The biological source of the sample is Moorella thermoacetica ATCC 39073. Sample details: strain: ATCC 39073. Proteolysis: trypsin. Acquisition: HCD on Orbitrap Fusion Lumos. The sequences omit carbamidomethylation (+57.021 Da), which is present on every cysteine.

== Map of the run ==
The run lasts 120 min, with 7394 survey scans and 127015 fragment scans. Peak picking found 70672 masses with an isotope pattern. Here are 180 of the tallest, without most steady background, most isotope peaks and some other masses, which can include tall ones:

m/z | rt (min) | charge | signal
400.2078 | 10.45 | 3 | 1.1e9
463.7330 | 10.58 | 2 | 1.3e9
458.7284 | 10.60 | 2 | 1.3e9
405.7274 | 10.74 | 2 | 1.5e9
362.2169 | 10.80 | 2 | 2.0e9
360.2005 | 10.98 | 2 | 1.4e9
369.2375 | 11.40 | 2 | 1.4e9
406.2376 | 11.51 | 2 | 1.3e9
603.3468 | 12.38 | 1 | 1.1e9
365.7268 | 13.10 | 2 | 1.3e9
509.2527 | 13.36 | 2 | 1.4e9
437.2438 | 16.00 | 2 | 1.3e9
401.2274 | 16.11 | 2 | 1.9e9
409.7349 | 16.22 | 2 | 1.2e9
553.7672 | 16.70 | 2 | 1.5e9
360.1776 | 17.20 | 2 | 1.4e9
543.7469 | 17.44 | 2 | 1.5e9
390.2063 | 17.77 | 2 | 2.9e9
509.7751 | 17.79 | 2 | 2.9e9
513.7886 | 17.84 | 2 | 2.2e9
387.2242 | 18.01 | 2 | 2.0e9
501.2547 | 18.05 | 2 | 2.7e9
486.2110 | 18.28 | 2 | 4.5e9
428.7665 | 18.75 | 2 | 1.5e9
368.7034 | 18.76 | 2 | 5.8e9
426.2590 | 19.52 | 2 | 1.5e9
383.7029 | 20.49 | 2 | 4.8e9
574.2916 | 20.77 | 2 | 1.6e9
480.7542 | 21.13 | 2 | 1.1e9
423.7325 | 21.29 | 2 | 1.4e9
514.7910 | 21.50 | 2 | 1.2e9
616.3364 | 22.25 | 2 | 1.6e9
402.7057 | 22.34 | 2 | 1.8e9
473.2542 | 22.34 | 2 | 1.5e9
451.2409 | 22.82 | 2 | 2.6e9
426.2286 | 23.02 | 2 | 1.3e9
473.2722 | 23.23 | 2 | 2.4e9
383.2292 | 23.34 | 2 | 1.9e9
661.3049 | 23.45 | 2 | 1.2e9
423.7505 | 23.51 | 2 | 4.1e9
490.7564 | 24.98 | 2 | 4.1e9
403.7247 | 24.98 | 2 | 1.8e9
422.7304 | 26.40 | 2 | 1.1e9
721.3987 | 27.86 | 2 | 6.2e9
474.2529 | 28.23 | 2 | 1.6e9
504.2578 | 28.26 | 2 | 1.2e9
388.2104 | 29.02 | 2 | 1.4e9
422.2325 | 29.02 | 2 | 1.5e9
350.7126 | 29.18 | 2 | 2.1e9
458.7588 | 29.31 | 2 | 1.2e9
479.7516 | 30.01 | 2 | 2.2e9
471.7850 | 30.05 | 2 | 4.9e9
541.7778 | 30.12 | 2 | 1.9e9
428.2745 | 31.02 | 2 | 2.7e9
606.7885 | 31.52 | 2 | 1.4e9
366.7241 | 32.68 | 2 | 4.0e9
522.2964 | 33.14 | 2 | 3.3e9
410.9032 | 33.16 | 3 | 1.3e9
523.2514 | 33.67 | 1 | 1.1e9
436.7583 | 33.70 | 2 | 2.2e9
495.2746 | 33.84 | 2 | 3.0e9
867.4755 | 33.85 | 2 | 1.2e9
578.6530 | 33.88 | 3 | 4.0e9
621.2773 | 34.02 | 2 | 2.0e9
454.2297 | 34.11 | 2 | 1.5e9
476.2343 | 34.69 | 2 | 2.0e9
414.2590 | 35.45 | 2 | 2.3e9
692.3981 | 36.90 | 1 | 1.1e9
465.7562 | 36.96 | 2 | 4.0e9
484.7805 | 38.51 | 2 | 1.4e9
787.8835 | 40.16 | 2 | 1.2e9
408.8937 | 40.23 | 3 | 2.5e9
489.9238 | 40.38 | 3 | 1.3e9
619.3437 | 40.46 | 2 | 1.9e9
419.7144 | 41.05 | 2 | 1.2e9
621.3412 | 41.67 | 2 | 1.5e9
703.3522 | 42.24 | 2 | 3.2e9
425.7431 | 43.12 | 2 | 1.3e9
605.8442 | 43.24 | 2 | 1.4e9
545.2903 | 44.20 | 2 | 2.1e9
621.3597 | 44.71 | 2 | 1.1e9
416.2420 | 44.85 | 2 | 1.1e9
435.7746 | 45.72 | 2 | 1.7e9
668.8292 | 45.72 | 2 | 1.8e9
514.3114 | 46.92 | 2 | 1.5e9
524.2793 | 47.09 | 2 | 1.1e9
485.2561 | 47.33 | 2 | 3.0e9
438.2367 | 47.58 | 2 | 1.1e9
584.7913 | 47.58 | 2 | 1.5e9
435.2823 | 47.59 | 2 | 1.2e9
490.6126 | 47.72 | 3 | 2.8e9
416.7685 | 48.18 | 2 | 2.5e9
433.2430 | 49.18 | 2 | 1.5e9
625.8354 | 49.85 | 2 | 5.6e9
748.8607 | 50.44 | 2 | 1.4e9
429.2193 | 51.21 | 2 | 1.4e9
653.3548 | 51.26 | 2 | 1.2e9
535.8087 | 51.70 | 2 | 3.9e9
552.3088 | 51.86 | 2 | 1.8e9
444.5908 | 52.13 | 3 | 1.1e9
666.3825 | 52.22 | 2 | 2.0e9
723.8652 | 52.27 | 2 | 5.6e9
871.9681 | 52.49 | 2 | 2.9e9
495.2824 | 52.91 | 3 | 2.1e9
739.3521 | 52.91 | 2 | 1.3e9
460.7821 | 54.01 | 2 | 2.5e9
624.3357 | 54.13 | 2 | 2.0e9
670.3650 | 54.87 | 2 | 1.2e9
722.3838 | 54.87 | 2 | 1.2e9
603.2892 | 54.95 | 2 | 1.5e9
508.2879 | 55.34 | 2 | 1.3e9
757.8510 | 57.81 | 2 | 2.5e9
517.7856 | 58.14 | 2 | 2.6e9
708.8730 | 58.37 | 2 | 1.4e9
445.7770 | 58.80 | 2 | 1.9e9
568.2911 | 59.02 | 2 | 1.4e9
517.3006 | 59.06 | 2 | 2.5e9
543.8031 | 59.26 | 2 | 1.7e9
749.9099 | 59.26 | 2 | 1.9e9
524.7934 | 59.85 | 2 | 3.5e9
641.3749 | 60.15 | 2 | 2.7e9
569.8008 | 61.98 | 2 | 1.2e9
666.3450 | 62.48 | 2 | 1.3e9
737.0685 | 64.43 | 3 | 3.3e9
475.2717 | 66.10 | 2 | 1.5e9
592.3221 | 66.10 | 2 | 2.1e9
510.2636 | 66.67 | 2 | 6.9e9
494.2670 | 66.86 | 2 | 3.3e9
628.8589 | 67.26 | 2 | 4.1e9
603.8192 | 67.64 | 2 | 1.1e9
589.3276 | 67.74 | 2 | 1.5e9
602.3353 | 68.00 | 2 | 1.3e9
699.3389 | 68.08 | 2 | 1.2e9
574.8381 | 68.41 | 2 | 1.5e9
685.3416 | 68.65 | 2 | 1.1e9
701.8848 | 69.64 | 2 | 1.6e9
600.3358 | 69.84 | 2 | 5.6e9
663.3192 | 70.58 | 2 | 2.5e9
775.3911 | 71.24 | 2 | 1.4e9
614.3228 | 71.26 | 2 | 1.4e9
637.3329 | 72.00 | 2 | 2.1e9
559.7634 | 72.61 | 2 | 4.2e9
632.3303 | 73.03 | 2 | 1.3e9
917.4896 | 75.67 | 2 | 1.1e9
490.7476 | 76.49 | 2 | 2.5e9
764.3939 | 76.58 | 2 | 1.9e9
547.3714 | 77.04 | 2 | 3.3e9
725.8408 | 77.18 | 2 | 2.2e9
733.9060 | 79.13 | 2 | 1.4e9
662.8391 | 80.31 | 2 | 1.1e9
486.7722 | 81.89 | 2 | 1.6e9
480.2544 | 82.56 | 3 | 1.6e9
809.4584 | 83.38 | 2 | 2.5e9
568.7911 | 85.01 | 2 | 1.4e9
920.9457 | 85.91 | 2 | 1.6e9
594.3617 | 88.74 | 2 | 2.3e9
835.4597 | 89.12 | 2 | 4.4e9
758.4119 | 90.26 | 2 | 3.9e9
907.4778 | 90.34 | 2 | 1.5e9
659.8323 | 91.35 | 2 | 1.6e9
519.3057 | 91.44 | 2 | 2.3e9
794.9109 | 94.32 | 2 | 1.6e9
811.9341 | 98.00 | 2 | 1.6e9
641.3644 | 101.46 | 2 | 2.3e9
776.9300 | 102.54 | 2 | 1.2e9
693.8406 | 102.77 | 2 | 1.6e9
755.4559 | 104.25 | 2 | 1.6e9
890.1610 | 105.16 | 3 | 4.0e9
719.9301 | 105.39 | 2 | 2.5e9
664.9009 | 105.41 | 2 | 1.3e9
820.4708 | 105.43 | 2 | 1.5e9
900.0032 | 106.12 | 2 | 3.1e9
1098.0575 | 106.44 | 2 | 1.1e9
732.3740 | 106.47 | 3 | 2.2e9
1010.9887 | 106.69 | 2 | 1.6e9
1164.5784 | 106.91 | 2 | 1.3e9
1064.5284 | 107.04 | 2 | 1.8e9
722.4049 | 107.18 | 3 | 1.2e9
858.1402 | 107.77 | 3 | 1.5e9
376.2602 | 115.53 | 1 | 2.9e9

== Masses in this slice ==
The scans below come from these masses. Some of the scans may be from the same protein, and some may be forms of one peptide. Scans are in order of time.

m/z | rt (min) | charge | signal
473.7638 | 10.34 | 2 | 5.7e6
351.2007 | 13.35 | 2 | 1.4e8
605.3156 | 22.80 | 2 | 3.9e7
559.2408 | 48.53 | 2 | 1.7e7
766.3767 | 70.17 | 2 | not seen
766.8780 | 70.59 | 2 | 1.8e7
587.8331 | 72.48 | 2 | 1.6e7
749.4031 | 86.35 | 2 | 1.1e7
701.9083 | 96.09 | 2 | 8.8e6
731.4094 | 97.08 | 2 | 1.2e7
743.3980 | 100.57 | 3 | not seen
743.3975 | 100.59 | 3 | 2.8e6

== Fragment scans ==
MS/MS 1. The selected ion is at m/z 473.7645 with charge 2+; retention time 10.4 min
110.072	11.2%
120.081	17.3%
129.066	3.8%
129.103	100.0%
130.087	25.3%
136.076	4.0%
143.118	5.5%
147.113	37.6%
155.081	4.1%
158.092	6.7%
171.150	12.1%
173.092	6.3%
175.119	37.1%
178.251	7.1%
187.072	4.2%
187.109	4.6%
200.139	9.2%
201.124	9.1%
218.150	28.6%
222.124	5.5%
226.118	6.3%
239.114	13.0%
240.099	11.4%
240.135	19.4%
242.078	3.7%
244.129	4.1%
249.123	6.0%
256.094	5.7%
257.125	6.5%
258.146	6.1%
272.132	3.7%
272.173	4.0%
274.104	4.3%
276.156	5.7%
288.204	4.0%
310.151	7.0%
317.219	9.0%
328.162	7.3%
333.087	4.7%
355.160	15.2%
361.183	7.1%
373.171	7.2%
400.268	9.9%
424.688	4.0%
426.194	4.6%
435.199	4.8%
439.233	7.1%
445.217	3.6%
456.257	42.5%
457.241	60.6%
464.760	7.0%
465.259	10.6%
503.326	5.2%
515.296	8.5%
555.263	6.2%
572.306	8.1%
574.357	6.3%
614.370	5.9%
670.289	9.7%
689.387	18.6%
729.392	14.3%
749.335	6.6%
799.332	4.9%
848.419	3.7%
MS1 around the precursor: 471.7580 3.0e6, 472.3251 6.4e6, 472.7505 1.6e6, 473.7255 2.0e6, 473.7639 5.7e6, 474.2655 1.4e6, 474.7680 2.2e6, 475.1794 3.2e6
Assignment: EKDASVVAK (99%)
Source protein: Guanylate kinase (Moth_2099, Q2RGP8)
Ions assigned: y1-H2O (129.103) | y1-NH3 (130.087) | y1 (147.113) | y2-H2O (200.139) | y2-NH3 (201.124) | y2 (218.150) | b2-H2O (240.135) | int. DAS-H2O (256.094) | b2 (258.146) | int. DAS (274.104) | y3 (317.219) | b3-H2O (355.160) | b3 (373.171) | b4-H2O (426.194) | precursor-H2O++ (464.760) | y5 (503.326) | y6 (574.357) | y7 (689.387)

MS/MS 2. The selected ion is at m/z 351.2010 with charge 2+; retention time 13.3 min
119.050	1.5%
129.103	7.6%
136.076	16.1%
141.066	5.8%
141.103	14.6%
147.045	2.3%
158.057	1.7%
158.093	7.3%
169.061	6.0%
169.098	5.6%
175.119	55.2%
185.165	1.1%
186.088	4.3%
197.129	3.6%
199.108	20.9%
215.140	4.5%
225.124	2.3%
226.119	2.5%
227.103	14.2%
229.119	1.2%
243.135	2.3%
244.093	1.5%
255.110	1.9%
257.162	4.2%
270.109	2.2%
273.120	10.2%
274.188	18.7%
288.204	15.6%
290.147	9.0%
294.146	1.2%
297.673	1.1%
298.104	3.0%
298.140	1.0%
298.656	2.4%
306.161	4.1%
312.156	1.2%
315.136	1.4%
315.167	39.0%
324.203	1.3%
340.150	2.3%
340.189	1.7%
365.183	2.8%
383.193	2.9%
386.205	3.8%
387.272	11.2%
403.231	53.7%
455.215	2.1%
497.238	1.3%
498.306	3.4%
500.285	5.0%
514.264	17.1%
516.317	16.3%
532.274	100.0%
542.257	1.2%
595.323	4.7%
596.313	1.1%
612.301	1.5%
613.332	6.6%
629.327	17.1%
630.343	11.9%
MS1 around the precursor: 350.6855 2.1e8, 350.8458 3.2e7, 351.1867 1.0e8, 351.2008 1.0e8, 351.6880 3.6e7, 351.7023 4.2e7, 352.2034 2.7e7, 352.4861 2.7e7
Assignment: AGGELVR (55%); else other (45%)
Source protein: Guanylate kinase (Moth_2099, Q2RGP8), if the peptide is right
Ions assigned: a3 (158.093) | y1 (175.119) | b3 (186.088) | int. GGE (244.093) | y2-NH3 (257.162) | y2 (274.188) | y3 (387.272) | y4-H2O (498.306) | y4 (516.317) | y6-NH3 (613.332)

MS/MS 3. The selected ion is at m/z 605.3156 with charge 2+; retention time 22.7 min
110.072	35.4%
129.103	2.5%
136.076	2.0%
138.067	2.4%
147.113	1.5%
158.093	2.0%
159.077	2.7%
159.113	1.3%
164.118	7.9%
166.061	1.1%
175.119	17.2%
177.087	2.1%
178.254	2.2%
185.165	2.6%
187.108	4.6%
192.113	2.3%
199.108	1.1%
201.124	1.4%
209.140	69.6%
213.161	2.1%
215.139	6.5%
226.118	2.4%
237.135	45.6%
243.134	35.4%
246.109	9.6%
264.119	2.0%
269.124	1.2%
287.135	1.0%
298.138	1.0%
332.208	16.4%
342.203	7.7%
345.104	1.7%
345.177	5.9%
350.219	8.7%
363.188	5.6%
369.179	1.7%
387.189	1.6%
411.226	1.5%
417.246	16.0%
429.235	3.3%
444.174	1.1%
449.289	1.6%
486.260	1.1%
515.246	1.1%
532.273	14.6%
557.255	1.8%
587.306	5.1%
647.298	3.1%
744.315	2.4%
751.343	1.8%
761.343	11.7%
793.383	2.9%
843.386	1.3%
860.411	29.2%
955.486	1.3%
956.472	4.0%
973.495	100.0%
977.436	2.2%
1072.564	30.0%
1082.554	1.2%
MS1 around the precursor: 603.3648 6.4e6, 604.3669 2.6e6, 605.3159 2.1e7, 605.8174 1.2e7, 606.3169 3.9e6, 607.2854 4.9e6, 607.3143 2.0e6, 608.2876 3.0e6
Assignment: HVIVNDDLER (99%)
Source protein: Guanylate kinase (Moth_2099, Q2RGP8)
Ions assigned: Imm-H (110.072) | y1-NH3 (158.093) | y1 (175.119) | int. VI-CO (185.165) | a2 (209.140) | int. VI (213.161) | int. LE-CO (215.139) | b2 (237.135) | int. LE (243.134) | y2-NH3 (287.135) | b3-H2O (332.208) | int. NDD (345.104) | b3 (350.219) | y3 (417.246) | int. VNDD (444.174) | b4 (449.289) | y4-NH3 (515.246) | y4 (532.273) | y5 (647.298) | y6-NH3 (744.315) | y6 (761.343) | b7 (793.383) | y7-NH3 (843.386) | y7 (860.411) | y8-H2O (955.486) | y8-NH3 (956.472) | y8 (973.495) | y9 (1072.564)

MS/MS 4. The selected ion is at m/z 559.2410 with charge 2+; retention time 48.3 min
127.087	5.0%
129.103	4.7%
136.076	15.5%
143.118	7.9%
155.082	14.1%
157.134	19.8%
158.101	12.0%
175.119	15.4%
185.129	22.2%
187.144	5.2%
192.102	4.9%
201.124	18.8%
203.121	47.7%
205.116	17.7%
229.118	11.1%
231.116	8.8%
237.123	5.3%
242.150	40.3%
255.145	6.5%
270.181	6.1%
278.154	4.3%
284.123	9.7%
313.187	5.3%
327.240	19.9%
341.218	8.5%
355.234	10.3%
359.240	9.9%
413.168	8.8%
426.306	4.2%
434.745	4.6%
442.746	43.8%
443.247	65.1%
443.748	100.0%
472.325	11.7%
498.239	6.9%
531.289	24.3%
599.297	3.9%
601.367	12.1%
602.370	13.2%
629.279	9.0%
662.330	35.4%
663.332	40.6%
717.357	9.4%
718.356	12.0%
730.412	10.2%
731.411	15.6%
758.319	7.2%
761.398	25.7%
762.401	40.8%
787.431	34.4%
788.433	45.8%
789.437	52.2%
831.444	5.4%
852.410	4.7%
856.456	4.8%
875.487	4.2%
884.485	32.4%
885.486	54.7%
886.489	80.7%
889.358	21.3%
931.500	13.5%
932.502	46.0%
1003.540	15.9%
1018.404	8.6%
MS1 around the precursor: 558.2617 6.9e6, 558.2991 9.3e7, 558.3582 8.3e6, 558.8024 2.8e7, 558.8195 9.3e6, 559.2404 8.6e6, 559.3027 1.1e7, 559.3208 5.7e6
Assignment: VEMEMGYMK (90%)
Source protein: Guanylate kinase (Moth_2099, Q2RGP8)
Ions assigned: y1-H2O (129.103) | Imm-Y (136.076) | a2 (201.124) | b2 (229.118) | y2 (278.154) | y4 (498.239) | y5 (629.279) | y6 (758.319) | y7 (889.358) | y8 (1018.404)
Probable co-eluting peptide: MVPGEEIAIR/2 at m/z 557.80, with y1 (175.119) | b2 (231.116) | y3 (359.240) | y4 (472.325) | y5 (601.367) | y6 (730.412) | y7 (787.431) | y8 (884.485)

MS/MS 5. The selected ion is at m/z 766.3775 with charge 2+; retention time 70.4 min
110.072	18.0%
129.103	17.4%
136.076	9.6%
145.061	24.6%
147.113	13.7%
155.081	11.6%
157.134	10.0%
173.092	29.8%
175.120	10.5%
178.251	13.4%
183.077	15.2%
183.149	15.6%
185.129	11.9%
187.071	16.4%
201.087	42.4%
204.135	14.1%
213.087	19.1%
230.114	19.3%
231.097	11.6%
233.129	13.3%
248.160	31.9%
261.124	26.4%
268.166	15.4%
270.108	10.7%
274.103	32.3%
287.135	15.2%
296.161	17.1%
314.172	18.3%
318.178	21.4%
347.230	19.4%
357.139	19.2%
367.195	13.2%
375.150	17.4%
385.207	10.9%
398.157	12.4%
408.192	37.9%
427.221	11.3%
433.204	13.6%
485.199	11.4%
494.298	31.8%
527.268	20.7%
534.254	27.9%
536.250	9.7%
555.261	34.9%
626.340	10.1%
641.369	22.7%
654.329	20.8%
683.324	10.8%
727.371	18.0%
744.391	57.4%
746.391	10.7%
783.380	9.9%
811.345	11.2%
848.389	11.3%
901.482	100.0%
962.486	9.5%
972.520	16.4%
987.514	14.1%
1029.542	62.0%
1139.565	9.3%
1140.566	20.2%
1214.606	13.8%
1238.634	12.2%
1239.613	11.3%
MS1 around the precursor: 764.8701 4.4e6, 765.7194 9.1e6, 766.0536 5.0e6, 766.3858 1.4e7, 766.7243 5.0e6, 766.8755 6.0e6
Assignment: SGETQGAPYFFVTK (99%)
Source protein: Guanylate kinase (Moth_2099, Q2RGP8)
Ions assigned: y1-H2O (129.103) | Imm-Y (136.076) | b2 (145.061) | y1 (147.113) | y2 (248.160) | b3 (274.103) | int. TQG (287.135) | y3 (347.230) | b4-H2O (357.139) | b4 (375.150) | int. PYF (408.192) | b5-H2O (485.199) | y4 (494.298) | int. PYFF (555.261) | y5 (641.369) | int. PYFFV (654.329) | y7 (901.482) | y8 (972.520) | y9 (1029.542) | y10-NH3 (1140.566)
Probable co-eluting peptide: EAIALMEHYHISGVPITDNGK/3 at m/z 765.72, with b2 (201.087) | y2 (204.135) | b3 (314.172) | y3 (318.178) | b4 (385.207) | y4 (433.204) | y5 (534.254) | y7 (744.391) | y10 (987.514)

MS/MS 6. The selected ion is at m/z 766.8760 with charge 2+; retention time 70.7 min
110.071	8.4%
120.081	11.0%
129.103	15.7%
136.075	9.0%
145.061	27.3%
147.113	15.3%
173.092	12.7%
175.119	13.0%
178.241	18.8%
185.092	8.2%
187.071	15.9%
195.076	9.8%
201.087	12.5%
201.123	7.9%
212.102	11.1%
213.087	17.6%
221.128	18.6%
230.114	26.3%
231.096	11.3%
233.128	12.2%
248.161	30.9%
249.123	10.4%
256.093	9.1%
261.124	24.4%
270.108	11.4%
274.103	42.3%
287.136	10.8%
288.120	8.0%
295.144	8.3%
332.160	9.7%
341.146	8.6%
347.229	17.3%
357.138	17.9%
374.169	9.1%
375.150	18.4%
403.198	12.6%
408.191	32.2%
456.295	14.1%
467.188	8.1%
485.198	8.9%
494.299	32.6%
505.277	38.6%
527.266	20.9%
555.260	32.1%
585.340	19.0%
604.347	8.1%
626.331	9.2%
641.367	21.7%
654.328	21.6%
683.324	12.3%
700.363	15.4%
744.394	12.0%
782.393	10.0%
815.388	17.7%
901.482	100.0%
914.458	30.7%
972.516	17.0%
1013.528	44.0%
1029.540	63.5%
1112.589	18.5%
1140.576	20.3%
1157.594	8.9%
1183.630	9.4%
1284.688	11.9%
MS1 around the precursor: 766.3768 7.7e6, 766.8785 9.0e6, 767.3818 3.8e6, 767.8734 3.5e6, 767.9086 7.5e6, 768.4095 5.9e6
Assignment: SGETQGAPYFFVTK via the M+1 peak (99%)
Source protein: Guanylate kinase (Moth_2099, Q2RGP8)
Ions assigned: Imm-F (120.081) | y1-H2O (129.103) | Imm-Y (136.075) | b2 (145.061) | y1 (147.113) | y2 (248.161) | b3-H2O (256.093) | int. GET-H2O (270.108) | b3 (274.103) | int. TQG (287.136) | int. GET (288.120) | int. APY (332.160) | y3 (347.229) | b4-H2O (357.138) | b4 (375.150) | int. PYF (408.191) | b5-H2O (485.198) | y4 (494.299) | int. PYFF (555.260) | y5 (641.367) | int. PYFFV (654.328) | y7 (901.482) | y8 (972.516) | y9 (1029.540) | y10-NH3 (1140.576) | y10 (1157.594)

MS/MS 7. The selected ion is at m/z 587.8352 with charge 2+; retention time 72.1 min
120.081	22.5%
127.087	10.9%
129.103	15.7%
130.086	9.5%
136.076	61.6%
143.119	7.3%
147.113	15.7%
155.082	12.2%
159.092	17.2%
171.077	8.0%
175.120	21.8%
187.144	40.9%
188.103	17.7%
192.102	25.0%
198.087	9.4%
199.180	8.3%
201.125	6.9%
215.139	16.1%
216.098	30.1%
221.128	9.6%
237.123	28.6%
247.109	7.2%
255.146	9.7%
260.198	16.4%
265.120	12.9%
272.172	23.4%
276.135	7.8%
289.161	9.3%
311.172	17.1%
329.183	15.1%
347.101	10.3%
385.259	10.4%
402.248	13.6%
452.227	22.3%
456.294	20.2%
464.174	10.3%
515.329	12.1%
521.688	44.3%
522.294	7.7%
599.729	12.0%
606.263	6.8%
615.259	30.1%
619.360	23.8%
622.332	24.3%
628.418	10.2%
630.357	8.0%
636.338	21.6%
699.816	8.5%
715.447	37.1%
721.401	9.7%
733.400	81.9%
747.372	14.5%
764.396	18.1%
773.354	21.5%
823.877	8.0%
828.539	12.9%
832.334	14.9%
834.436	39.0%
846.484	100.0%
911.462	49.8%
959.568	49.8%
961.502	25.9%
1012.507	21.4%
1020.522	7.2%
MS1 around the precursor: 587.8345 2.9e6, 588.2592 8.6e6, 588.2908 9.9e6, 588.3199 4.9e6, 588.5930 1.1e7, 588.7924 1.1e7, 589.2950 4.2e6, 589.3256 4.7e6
Assignment: NTLLNYALPR (99%)
Source protein: Guanylate kinase (Moth_2099, Q2RGP8)
Ions assigned: Imm-Y (136.076) | y1 (175.120) | a2 (188.103) | b2-H2O (198.087) | b2 (216.098) | y2-NH3 (255.146) | y2 (272.172) | b3-H2O (311.172) | b3 (329.183) | y3 (385.259) | y4 (456.294) | y9-NH3++ (522.294) | y5 (619.360) | y6 (733.400) | y7 (846.484) | y8 (959.568)
Probable co-eluting peptide: YTFQNFDLK/2 at m/z 588.29, with y1 (147.113) | y2 (260.198) | b2 (265.120) | y5 (636.338) | y6 (764.396) | y7 (911.462) | y8 (1012.507)

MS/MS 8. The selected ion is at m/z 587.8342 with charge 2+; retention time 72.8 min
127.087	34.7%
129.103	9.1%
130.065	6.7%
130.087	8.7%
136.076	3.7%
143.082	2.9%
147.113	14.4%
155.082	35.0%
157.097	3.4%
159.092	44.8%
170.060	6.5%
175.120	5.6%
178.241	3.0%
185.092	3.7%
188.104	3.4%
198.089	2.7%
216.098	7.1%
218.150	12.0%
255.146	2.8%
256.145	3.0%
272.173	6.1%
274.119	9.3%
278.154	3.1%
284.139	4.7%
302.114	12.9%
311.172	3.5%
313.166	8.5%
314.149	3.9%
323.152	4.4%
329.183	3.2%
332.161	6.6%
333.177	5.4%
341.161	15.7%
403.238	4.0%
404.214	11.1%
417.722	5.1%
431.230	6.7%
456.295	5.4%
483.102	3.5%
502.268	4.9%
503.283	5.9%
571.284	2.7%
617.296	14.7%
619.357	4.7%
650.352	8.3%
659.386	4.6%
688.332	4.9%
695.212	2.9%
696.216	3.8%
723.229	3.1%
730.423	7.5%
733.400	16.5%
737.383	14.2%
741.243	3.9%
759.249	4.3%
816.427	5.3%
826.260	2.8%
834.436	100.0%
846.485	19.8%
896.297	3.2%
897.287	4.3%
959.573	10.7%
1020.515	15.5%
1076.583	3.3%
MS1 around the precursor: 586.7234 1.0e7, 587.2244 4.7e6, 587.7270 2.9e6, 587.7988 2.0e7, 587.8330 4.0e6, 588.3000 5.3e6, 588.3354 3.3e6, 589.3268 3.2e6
Same precursor as scan 7. Shared peaks include scan 7's b3, y1, y2, y4, y5, y6, y7 and y8.
Assignment: NTLLNYALPR (99%)
Source protein: Guanylate kinase (Moth_2099, Q2RGP8)
Ions assigned: Imm-Y (136.076) | y1 (175.120) | a2 (188.104) | b2-H2O (198.089) | b2 (216.098) | y2-NH3 (255.146) | y2 (272.173) | b3-H2O (311.172) | b3 (329.183) | y4 (456.295) | y5 (619.357) | y6 (733.400) | y7 (846.485) | y8 (959.573)
Probable co-eluting peptide: GPWPSFVADAK/2 at m/z 587.80, with y1 (147.113) | b2 (155.082) | y2 (218.150) | y3 (333.177) | b3 (341.161) | y4 (404.214) | y5 (503.283) | y6 (650.352) | y7 (737.383) | y8 (834.436) | y9 (1020.515)

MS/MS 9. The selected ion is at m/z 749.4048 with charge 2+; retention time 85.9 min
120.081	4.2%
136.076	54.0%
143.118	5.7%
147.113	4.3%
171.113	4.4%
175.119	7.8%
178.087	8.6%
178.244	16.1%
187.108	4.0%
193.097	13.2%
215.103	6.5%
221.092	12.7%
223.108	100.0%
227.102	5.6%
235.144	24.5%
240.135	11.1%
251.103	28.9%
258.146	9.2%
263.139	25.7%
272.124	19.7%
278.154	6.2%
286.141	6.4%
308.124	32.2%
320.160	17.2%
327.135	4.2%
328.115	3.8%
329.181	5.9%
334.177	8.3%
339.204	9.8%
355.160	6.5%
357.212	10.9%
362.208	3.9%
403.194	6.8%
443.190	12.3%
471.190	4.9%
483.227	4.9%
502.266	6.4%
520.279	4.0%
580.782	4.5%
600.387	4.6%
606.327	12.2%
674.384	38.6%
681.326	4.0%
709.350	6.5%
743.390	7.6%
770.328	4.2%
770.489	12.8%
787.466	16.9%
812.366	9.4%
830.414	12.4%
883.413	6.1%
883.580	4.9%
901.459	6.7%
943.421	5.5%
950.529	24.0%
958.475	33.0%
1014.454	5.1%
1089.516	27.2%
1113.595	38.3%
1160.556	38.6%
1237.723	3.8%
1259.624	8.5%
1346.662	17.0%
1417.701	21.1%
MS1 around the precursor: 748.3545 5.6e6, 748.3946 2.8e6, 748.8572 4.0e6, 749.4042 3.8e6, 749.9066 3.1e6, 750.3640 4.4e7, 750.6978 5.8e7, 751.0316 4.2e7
Assignment: VDGIYYLPSITTR (99%)
Source protein: Guanylate kinase (Moth_2099, Q2RGP8)
Ions assigned: Imm-Y (136.076) | y1 (175.119) | a2 (187.108) | b2 (215.103) | b3 (272.124) | int. DGI (286.141) | y6-NH3++ (329.181) | int. GIY (334.177) | y6 (674.384) | y7 (787.466) | y8 (950.529) | y9 (1113.595)

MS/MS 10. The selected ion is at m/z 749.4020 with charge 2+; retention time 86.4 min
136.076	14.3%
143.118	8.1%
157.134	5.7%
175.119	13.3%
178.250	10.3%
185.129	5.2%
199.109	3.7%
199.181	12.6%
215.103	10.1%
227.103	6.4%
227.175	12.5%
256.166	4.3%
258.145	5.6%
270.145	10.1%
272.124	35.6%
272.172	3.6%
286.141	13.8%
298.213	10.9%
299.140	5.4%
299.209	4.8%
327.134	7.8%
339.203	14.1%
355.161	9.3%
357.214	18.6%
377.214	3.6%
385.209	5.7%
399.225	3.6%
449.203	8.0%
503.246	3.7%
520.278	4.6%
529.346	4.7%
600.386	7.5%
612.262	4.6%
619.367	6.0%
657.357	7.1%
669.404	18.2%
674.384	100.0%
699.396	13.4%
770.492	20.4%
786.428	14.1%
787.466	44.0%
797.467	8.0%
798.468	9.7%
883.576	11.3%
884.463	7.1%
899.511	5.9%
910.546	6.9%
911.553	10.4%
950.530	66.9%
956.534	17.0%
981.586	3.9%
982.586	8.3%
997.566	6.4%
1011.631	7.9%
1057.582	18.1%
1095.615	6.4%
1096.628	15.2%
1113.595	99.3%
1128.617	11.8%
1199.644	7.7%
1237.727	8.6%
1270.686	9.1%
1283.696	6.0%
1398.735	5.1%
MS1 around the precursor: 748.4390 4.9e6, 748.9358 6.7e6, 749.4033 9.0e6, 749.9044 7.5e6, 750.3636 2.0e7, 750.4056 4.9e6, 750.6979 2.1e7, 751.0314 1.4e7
The same precursor as scan 9. Shared peaks include that scan's b2, b3, y1, y6, y7, y8 and y9.
Assignment: VDGIYYLPSITTR (99%)
Source protein: Guanylate kinase (Moth_2099, Q2RGP8)
Ions assigned: Imm-Y (136.076) | y1 (175.119) | b2 (215.103) | b3 (272.124) | int. DGI (286.141) | int. YY-CO (299.140) | int. YY (327.134) | a4 (357.214) | y3 (377.214) | b4 (385.209) | int. PSIT (399.225) | int. DGIY (449.203) | y6-NH3 (657.357) | y6 (674.384) | y7 (787.466) | y8 (950.530) | y9 (1113.595) | y11 (1283.696) | y12 (1398.735)
Probable co-eluting peptide: SSLLNAIQPGLNLR/2 at m/z 748.43, with y6 (669.404) | y7 (797.467) | y8 (910.546) | y9 (981.586)

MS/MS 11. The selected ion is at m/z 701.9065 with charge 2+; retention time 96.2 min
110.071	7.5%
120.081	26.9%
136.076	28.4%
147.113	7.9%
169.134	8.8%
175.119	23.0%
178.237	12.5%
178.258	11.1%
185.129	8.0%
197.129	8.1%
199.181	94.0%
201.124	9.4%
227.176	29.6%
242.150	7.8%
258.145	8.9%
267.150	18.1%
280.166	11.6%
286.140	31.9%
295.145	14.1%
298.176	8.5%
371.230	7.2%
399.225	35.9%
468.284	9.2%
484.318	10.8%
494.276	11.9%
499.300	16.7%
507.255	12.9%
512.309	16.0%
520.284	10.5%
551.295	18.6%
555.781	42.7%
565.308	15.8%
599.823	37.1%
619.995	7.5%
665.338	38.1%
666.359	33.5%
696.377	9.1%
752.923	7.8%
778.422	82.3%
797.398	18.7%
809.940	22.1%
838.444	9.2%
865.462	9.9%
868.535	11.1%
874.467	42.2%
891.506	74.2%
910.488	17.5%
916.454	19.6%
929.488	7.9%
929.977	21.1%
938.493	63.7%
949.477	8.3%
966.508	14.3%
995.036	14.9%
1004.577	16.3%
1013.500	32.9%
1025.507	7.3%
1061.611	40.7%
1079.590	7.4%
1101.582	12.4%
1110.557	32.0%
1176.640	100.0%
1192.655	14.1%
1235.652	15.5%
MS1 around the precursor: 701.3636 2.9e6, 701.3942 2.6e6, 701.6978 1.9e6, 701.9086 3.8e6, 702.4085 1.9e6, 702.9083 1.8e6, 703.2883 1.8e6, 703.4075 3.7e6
Assignment: LIDGLIINFQTR (75%); else LIDGLILNFQTR (20%)
The I/L forms fit the peaks equally well.
Source protein: Guanylate kinase (Moth_2099, Q2RGP8)
Ions assigned (top candidate): Imm-F (120.081) | y1 (175.119) | a2 (199.181) | b2 (227.176) | int. IDG (286.140) | a4 (371.230) | b4 (399.225) | b5 (512.309) | y4 (551.295) | y5 (665.338) | y6 (778.422) | y7 (891.506) | y9 (1061.611) | y10 (1176.640)
Probable co-eluting peptide: LLQENIRPLDIMTATAFR/3 at m/z 701.39, with y4 (494.276) | y5 (565.308) | y6 (666.359) | y7 (797.398) | y8 (910.488) | y9 (1025.507) | y11 (1235.652)

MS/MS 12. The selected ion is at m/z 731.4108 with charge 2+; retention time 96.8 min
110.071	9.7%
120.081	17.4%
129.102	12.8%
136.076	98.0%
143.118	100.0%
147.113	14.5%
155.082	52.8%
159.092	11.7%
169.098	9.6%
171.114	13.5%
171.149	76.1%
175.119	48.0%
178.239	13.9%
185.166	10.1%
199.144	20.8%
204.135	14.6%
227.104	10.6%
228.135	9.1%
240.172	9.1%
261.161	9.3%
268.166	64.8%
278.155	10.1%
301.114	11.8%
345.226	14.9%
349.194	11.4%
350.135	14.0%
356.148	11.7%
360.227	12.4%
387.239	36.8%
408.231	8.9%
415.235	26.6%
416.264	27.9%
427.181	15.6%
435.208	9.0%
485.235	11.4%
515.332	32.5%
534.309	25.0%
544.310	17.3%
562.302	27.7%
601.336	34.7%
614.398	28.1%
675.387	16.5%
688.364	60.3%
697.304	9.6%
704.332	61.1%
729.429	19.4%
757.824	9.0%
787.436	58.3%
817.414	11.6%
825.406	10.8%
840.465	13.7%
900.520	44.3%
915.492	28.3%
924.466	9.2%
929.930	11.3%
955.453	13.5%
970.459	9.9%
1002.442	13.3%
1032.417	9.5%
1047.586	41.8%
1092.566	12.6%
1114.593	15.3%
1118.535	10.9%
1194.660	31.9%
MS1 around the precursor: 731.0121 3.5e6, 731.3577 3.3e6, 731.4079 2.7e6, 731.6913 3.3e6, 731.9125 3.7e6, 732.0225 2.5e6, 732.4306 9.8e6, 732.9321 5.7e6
Assignment: PGLFFIVSGPSGVGK (99%)
Source protein: Guanylate kinase (Moth_2099, Q2RGP8)
Ions assigned: Imm-F (120.081) | y1-H2O (129.102) | y1 (147.113) | b2 (155.082) | y2 (204.135) | a3 (240.172) | b3 (268.166) | y4 (360.227) | a4 (387.239) | int. LFF (408.231) | b4 (415.235) | a5 (534.309) | y6 (544.310) | b5 (562.302) | y7 (601.336) | b6 (675.387) | y8 (688.364) | y9 (787.436) | y10 (900.520) | y11 (1047.586) | y12 (1194.660)

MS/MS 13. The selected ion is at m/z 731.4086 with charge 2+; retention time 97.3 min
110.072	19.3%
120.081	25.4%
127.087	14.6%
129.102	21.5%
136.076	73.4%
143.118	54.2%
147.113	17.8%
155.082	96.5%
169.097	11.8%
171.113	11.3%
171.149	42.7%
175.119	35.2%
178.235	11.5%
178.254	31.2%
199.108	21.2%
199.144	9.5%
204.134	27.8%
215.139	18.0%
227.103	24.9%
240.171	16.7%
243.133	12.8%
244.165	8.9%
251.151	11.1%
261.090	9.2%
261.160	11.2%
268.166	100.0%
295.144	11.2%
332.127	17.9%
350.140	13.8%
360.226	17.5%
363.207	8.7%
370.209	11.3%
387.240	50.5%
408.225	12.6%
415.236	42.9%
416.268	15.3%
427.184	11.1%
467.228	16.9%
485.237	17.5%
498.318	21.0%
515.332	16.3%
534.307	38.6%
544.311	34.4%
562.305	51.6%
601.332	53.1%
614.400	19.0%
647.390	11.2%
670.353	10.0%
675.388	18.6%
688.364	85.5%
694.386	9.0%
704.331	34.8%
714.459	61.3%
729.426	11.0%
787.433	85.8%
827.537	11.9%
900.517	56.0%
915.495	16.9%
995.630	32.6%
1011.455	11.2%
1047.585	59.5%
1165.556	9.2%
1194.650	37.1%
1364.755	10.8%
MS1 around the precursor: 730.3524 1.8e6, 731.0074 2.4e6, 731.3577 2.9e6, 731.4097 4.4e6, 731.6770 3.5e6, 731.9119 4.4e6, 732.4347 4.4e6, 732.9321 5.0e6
Same precursor as scan 12. Shared peaks include scan 12's y4, y6, y7, y8, y9, y10, y11 and y12.
Assignment: PGLFFIVSGPSGVGK (99%)
Source protein: Guanylate kinase (Moth_2099, Q2RGP8)
Ions assigned: Imm-F (120.081) | a2 (127.087) | y1-H2O (129.102) | int. GL-CO (143.118) | y1 (147.113) | b2 (155.082) | int. GL (171.113) | y2 (204.134) | a3 (240.171) | int. LF (261.160) | b3 (268.166) | int. FF (295.144) | y4 (360.226) | a4 (387.240) | b4 (415.236) | a5 (534.307) | y6 (544.311) | b5 (562.305) | y7 (601.332) | a6 (647.390) | y8-H2O (670.353) | b6 (675.388) | y8 (688.364) | y9 (787.433) | y10 (900.517) | y11 (1047.585) | y12 (1194.650) | y14 (1364.755)

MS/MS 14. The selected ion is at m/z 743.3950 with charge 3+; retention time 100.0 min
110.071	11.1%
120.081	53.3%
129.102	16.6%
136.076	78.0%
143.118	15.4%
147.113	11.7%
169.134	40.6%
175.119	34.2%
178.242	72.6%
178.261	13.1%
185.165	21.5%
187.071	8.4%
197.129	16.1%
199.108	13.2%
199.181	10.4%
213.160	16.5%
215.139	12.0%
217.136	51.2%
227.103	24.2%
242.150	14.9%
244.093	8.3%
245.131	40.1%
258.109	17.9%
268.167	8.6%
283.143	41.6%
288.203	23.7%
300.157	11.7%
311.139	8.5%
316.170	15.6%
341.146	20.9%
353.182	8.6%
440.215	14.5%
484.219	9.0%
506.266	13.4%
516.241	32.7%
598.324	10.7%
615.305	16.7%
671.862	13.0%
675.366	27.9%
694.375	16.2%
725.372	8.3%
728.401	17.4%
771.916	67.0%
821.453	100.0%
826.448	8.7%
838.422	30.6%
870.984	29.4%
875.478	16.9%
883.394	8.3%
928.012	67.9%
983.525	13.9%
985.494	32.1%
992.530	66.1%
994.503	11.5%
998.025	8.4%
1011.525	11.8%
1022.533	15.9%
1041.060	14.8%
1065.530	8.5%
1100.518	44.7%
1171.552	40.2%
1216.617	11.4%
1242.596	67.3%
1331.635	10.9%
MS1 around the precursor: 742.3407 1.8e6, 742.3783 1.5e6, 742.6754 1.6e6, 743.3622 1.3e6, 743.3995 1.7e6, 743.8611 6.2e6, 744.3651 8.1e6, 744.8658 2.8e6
Assignment: FPENVVSIFIAPPDREELR (99%)
Source protein: Guanylate kinase (Moth_2099, Q2RGP8)
Ions assigned: Imm-F (120.081) | y1 (175.119) | int. PE-CO (199.108) | a2 (217.136) | int. PE (227.103) | int. EN (244.093) | b2 (245.131) | y2 (288.203) | int. PEN (341.146) | int. PENV (440.215) | y8++ (506.266) | y10++ (598.324) | y11++ (671.862) | y18+++ (694.375) | y12++ (728.401) | y13++ (771.916) | y14++ (821.453) | y15++ (870.984) | y16++ (928.012) | y17-H2O++ (983.525) | y17++ (992.530) | y8-NH3 (994.503) | y8 (1011.525) | y18++ (1041.060) | y9-NH3 (1065.530)
Probable co-eluting peptide: LMAADFYSGWGIR/2 at m/z 743.86, with b3 (316.170) | y7 (838.422) | y8 (985.494) | y9 (1100.518) | y10 (1171.552) | y11 (1242.596)

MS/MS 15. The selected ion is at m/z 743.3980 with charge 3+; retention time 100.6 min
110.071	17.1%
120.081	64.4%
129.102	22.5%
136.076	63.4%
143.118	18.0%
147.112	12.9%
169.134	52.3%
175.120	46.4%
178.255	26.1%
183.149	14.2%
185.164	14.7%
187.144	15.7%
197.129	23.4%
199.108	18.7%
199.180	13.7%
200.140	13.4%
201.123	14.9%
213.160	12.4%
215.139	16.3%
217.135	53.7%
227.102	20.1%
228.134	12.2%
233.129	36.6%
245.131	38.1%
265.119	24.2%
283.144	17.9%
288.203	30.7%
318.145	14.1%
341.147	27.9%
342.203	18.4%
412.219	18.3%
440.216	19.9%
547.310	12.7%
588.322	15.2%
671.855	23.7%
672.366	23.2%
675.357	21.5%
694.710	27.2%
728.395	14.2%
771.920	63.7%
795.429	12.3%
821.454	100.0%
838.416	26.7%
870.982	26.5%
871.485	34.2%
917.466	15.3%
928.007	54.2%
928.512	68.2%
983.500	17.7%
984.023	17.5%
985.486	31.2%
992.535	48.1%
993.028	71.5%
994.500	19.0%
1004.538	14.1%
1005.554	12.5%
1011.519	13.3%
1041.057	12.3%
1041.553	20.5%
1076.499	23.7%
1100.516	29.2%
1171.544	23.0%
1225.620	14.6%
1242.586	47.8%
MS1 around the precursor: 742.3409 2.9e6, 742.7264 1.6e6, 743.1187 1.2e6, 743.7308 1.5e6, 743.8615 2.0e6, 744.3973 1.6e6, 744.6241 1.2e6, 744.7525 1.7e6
Same precursor as scan 14. Shared peaks include that scan's y11++, y12++, y13++, y14++, y15++, y16++, y17++ and y18++.
Assignment: FPENVVSIFIAPPDREELR (99%)
Source protein: Guanylate kinase (Moth_2099, Q2RGP8)
Ions assigned: Imm-F (120.081) | y1 (175.120) | a2 (217.135) | b2 (245.131) | y2 (288.203) | int. PEN (341.147) | int. PENV (440.216) | y11++ (671.855) | y12++ (728.395) | y13++ (771.920) | y14++ (821.454) | y15++ (870.982) | y15++ isotope (871.485) | y16++ (928.007) | y16++ isotope (928.512) | y17-NH3++ (984.023) | y17++ (992.535) | y17++ isotope (993.028) | y8-NH3 (994.500) | y8 (1011.519) | y18++ (1041.057) | y18++ isotope (1041.553)
Probable co-eluting peptide: LMAADFYSGWGIR/2 at m/z 743.86, with y5 (588.322) | y6 (675.357) | y7 (838.416) | y8 (985.486) | y9 (1100.516) | y11 (1242.586)

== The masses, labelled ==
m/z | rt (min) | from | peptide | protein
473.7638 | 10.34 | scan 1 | EKDASVVAK | Guanylate kinase (Q2RGP8)
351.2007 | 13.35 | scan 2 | AGGELVR (uncertain) | Guanylate kinase (Q2RGP8), if the peptide is right
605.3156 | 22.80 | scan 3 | HVIVNDDLER | Guanylate kinase (Q2RGP8)
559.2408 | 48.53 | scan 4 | VEMEMGYMK | Guanylate kinase (Q2RGP8)
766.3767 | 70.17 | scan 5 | SGETQGAPYFFVTK | Guanylate kinase (Q2RGP8)
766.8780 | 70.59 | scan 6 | SGETQGAPYFFVTK via the M+1 peak | Guanylate kinase (Q2RGP8)
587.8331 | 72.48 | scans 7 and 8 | NTLLNYALPR | Guanylate kinase (Q2RGP8)
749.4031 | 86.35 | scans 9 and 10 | VDGIYYLPSITTR | Guanylate kinase (Q2RGP8)
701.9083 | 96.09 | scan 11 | LIDGLIINFQTR (I or L uncertain) | Guanylate kinase (Q2RGP8)
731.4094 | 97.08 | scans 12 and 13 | PGLFFIVSGPSGVGK | Guanylate kinase (Q2RGP8)
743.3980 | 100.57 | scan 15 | FPENVVSIFIAPPDREELR | Guanylate kinase (Q2RGP8)
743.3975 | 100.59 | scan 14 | FPENVVSIFIAPPDREELR | Guanylate kinase (Q2RGP8)

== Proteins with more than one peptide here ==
- Scans 1, 3, 4, 5, 6, 7, 8, 9, 10, 11, 12, 13, 14 and 15: 9 peptides of Guanylate kinase (Moth_2099, Q2RGP8). These scans cover residues 7-18, 24-61, 65-78, 135-153, 160-168, 173-181 and 185-194 of its 210 residues. Scan 2 may belong here too.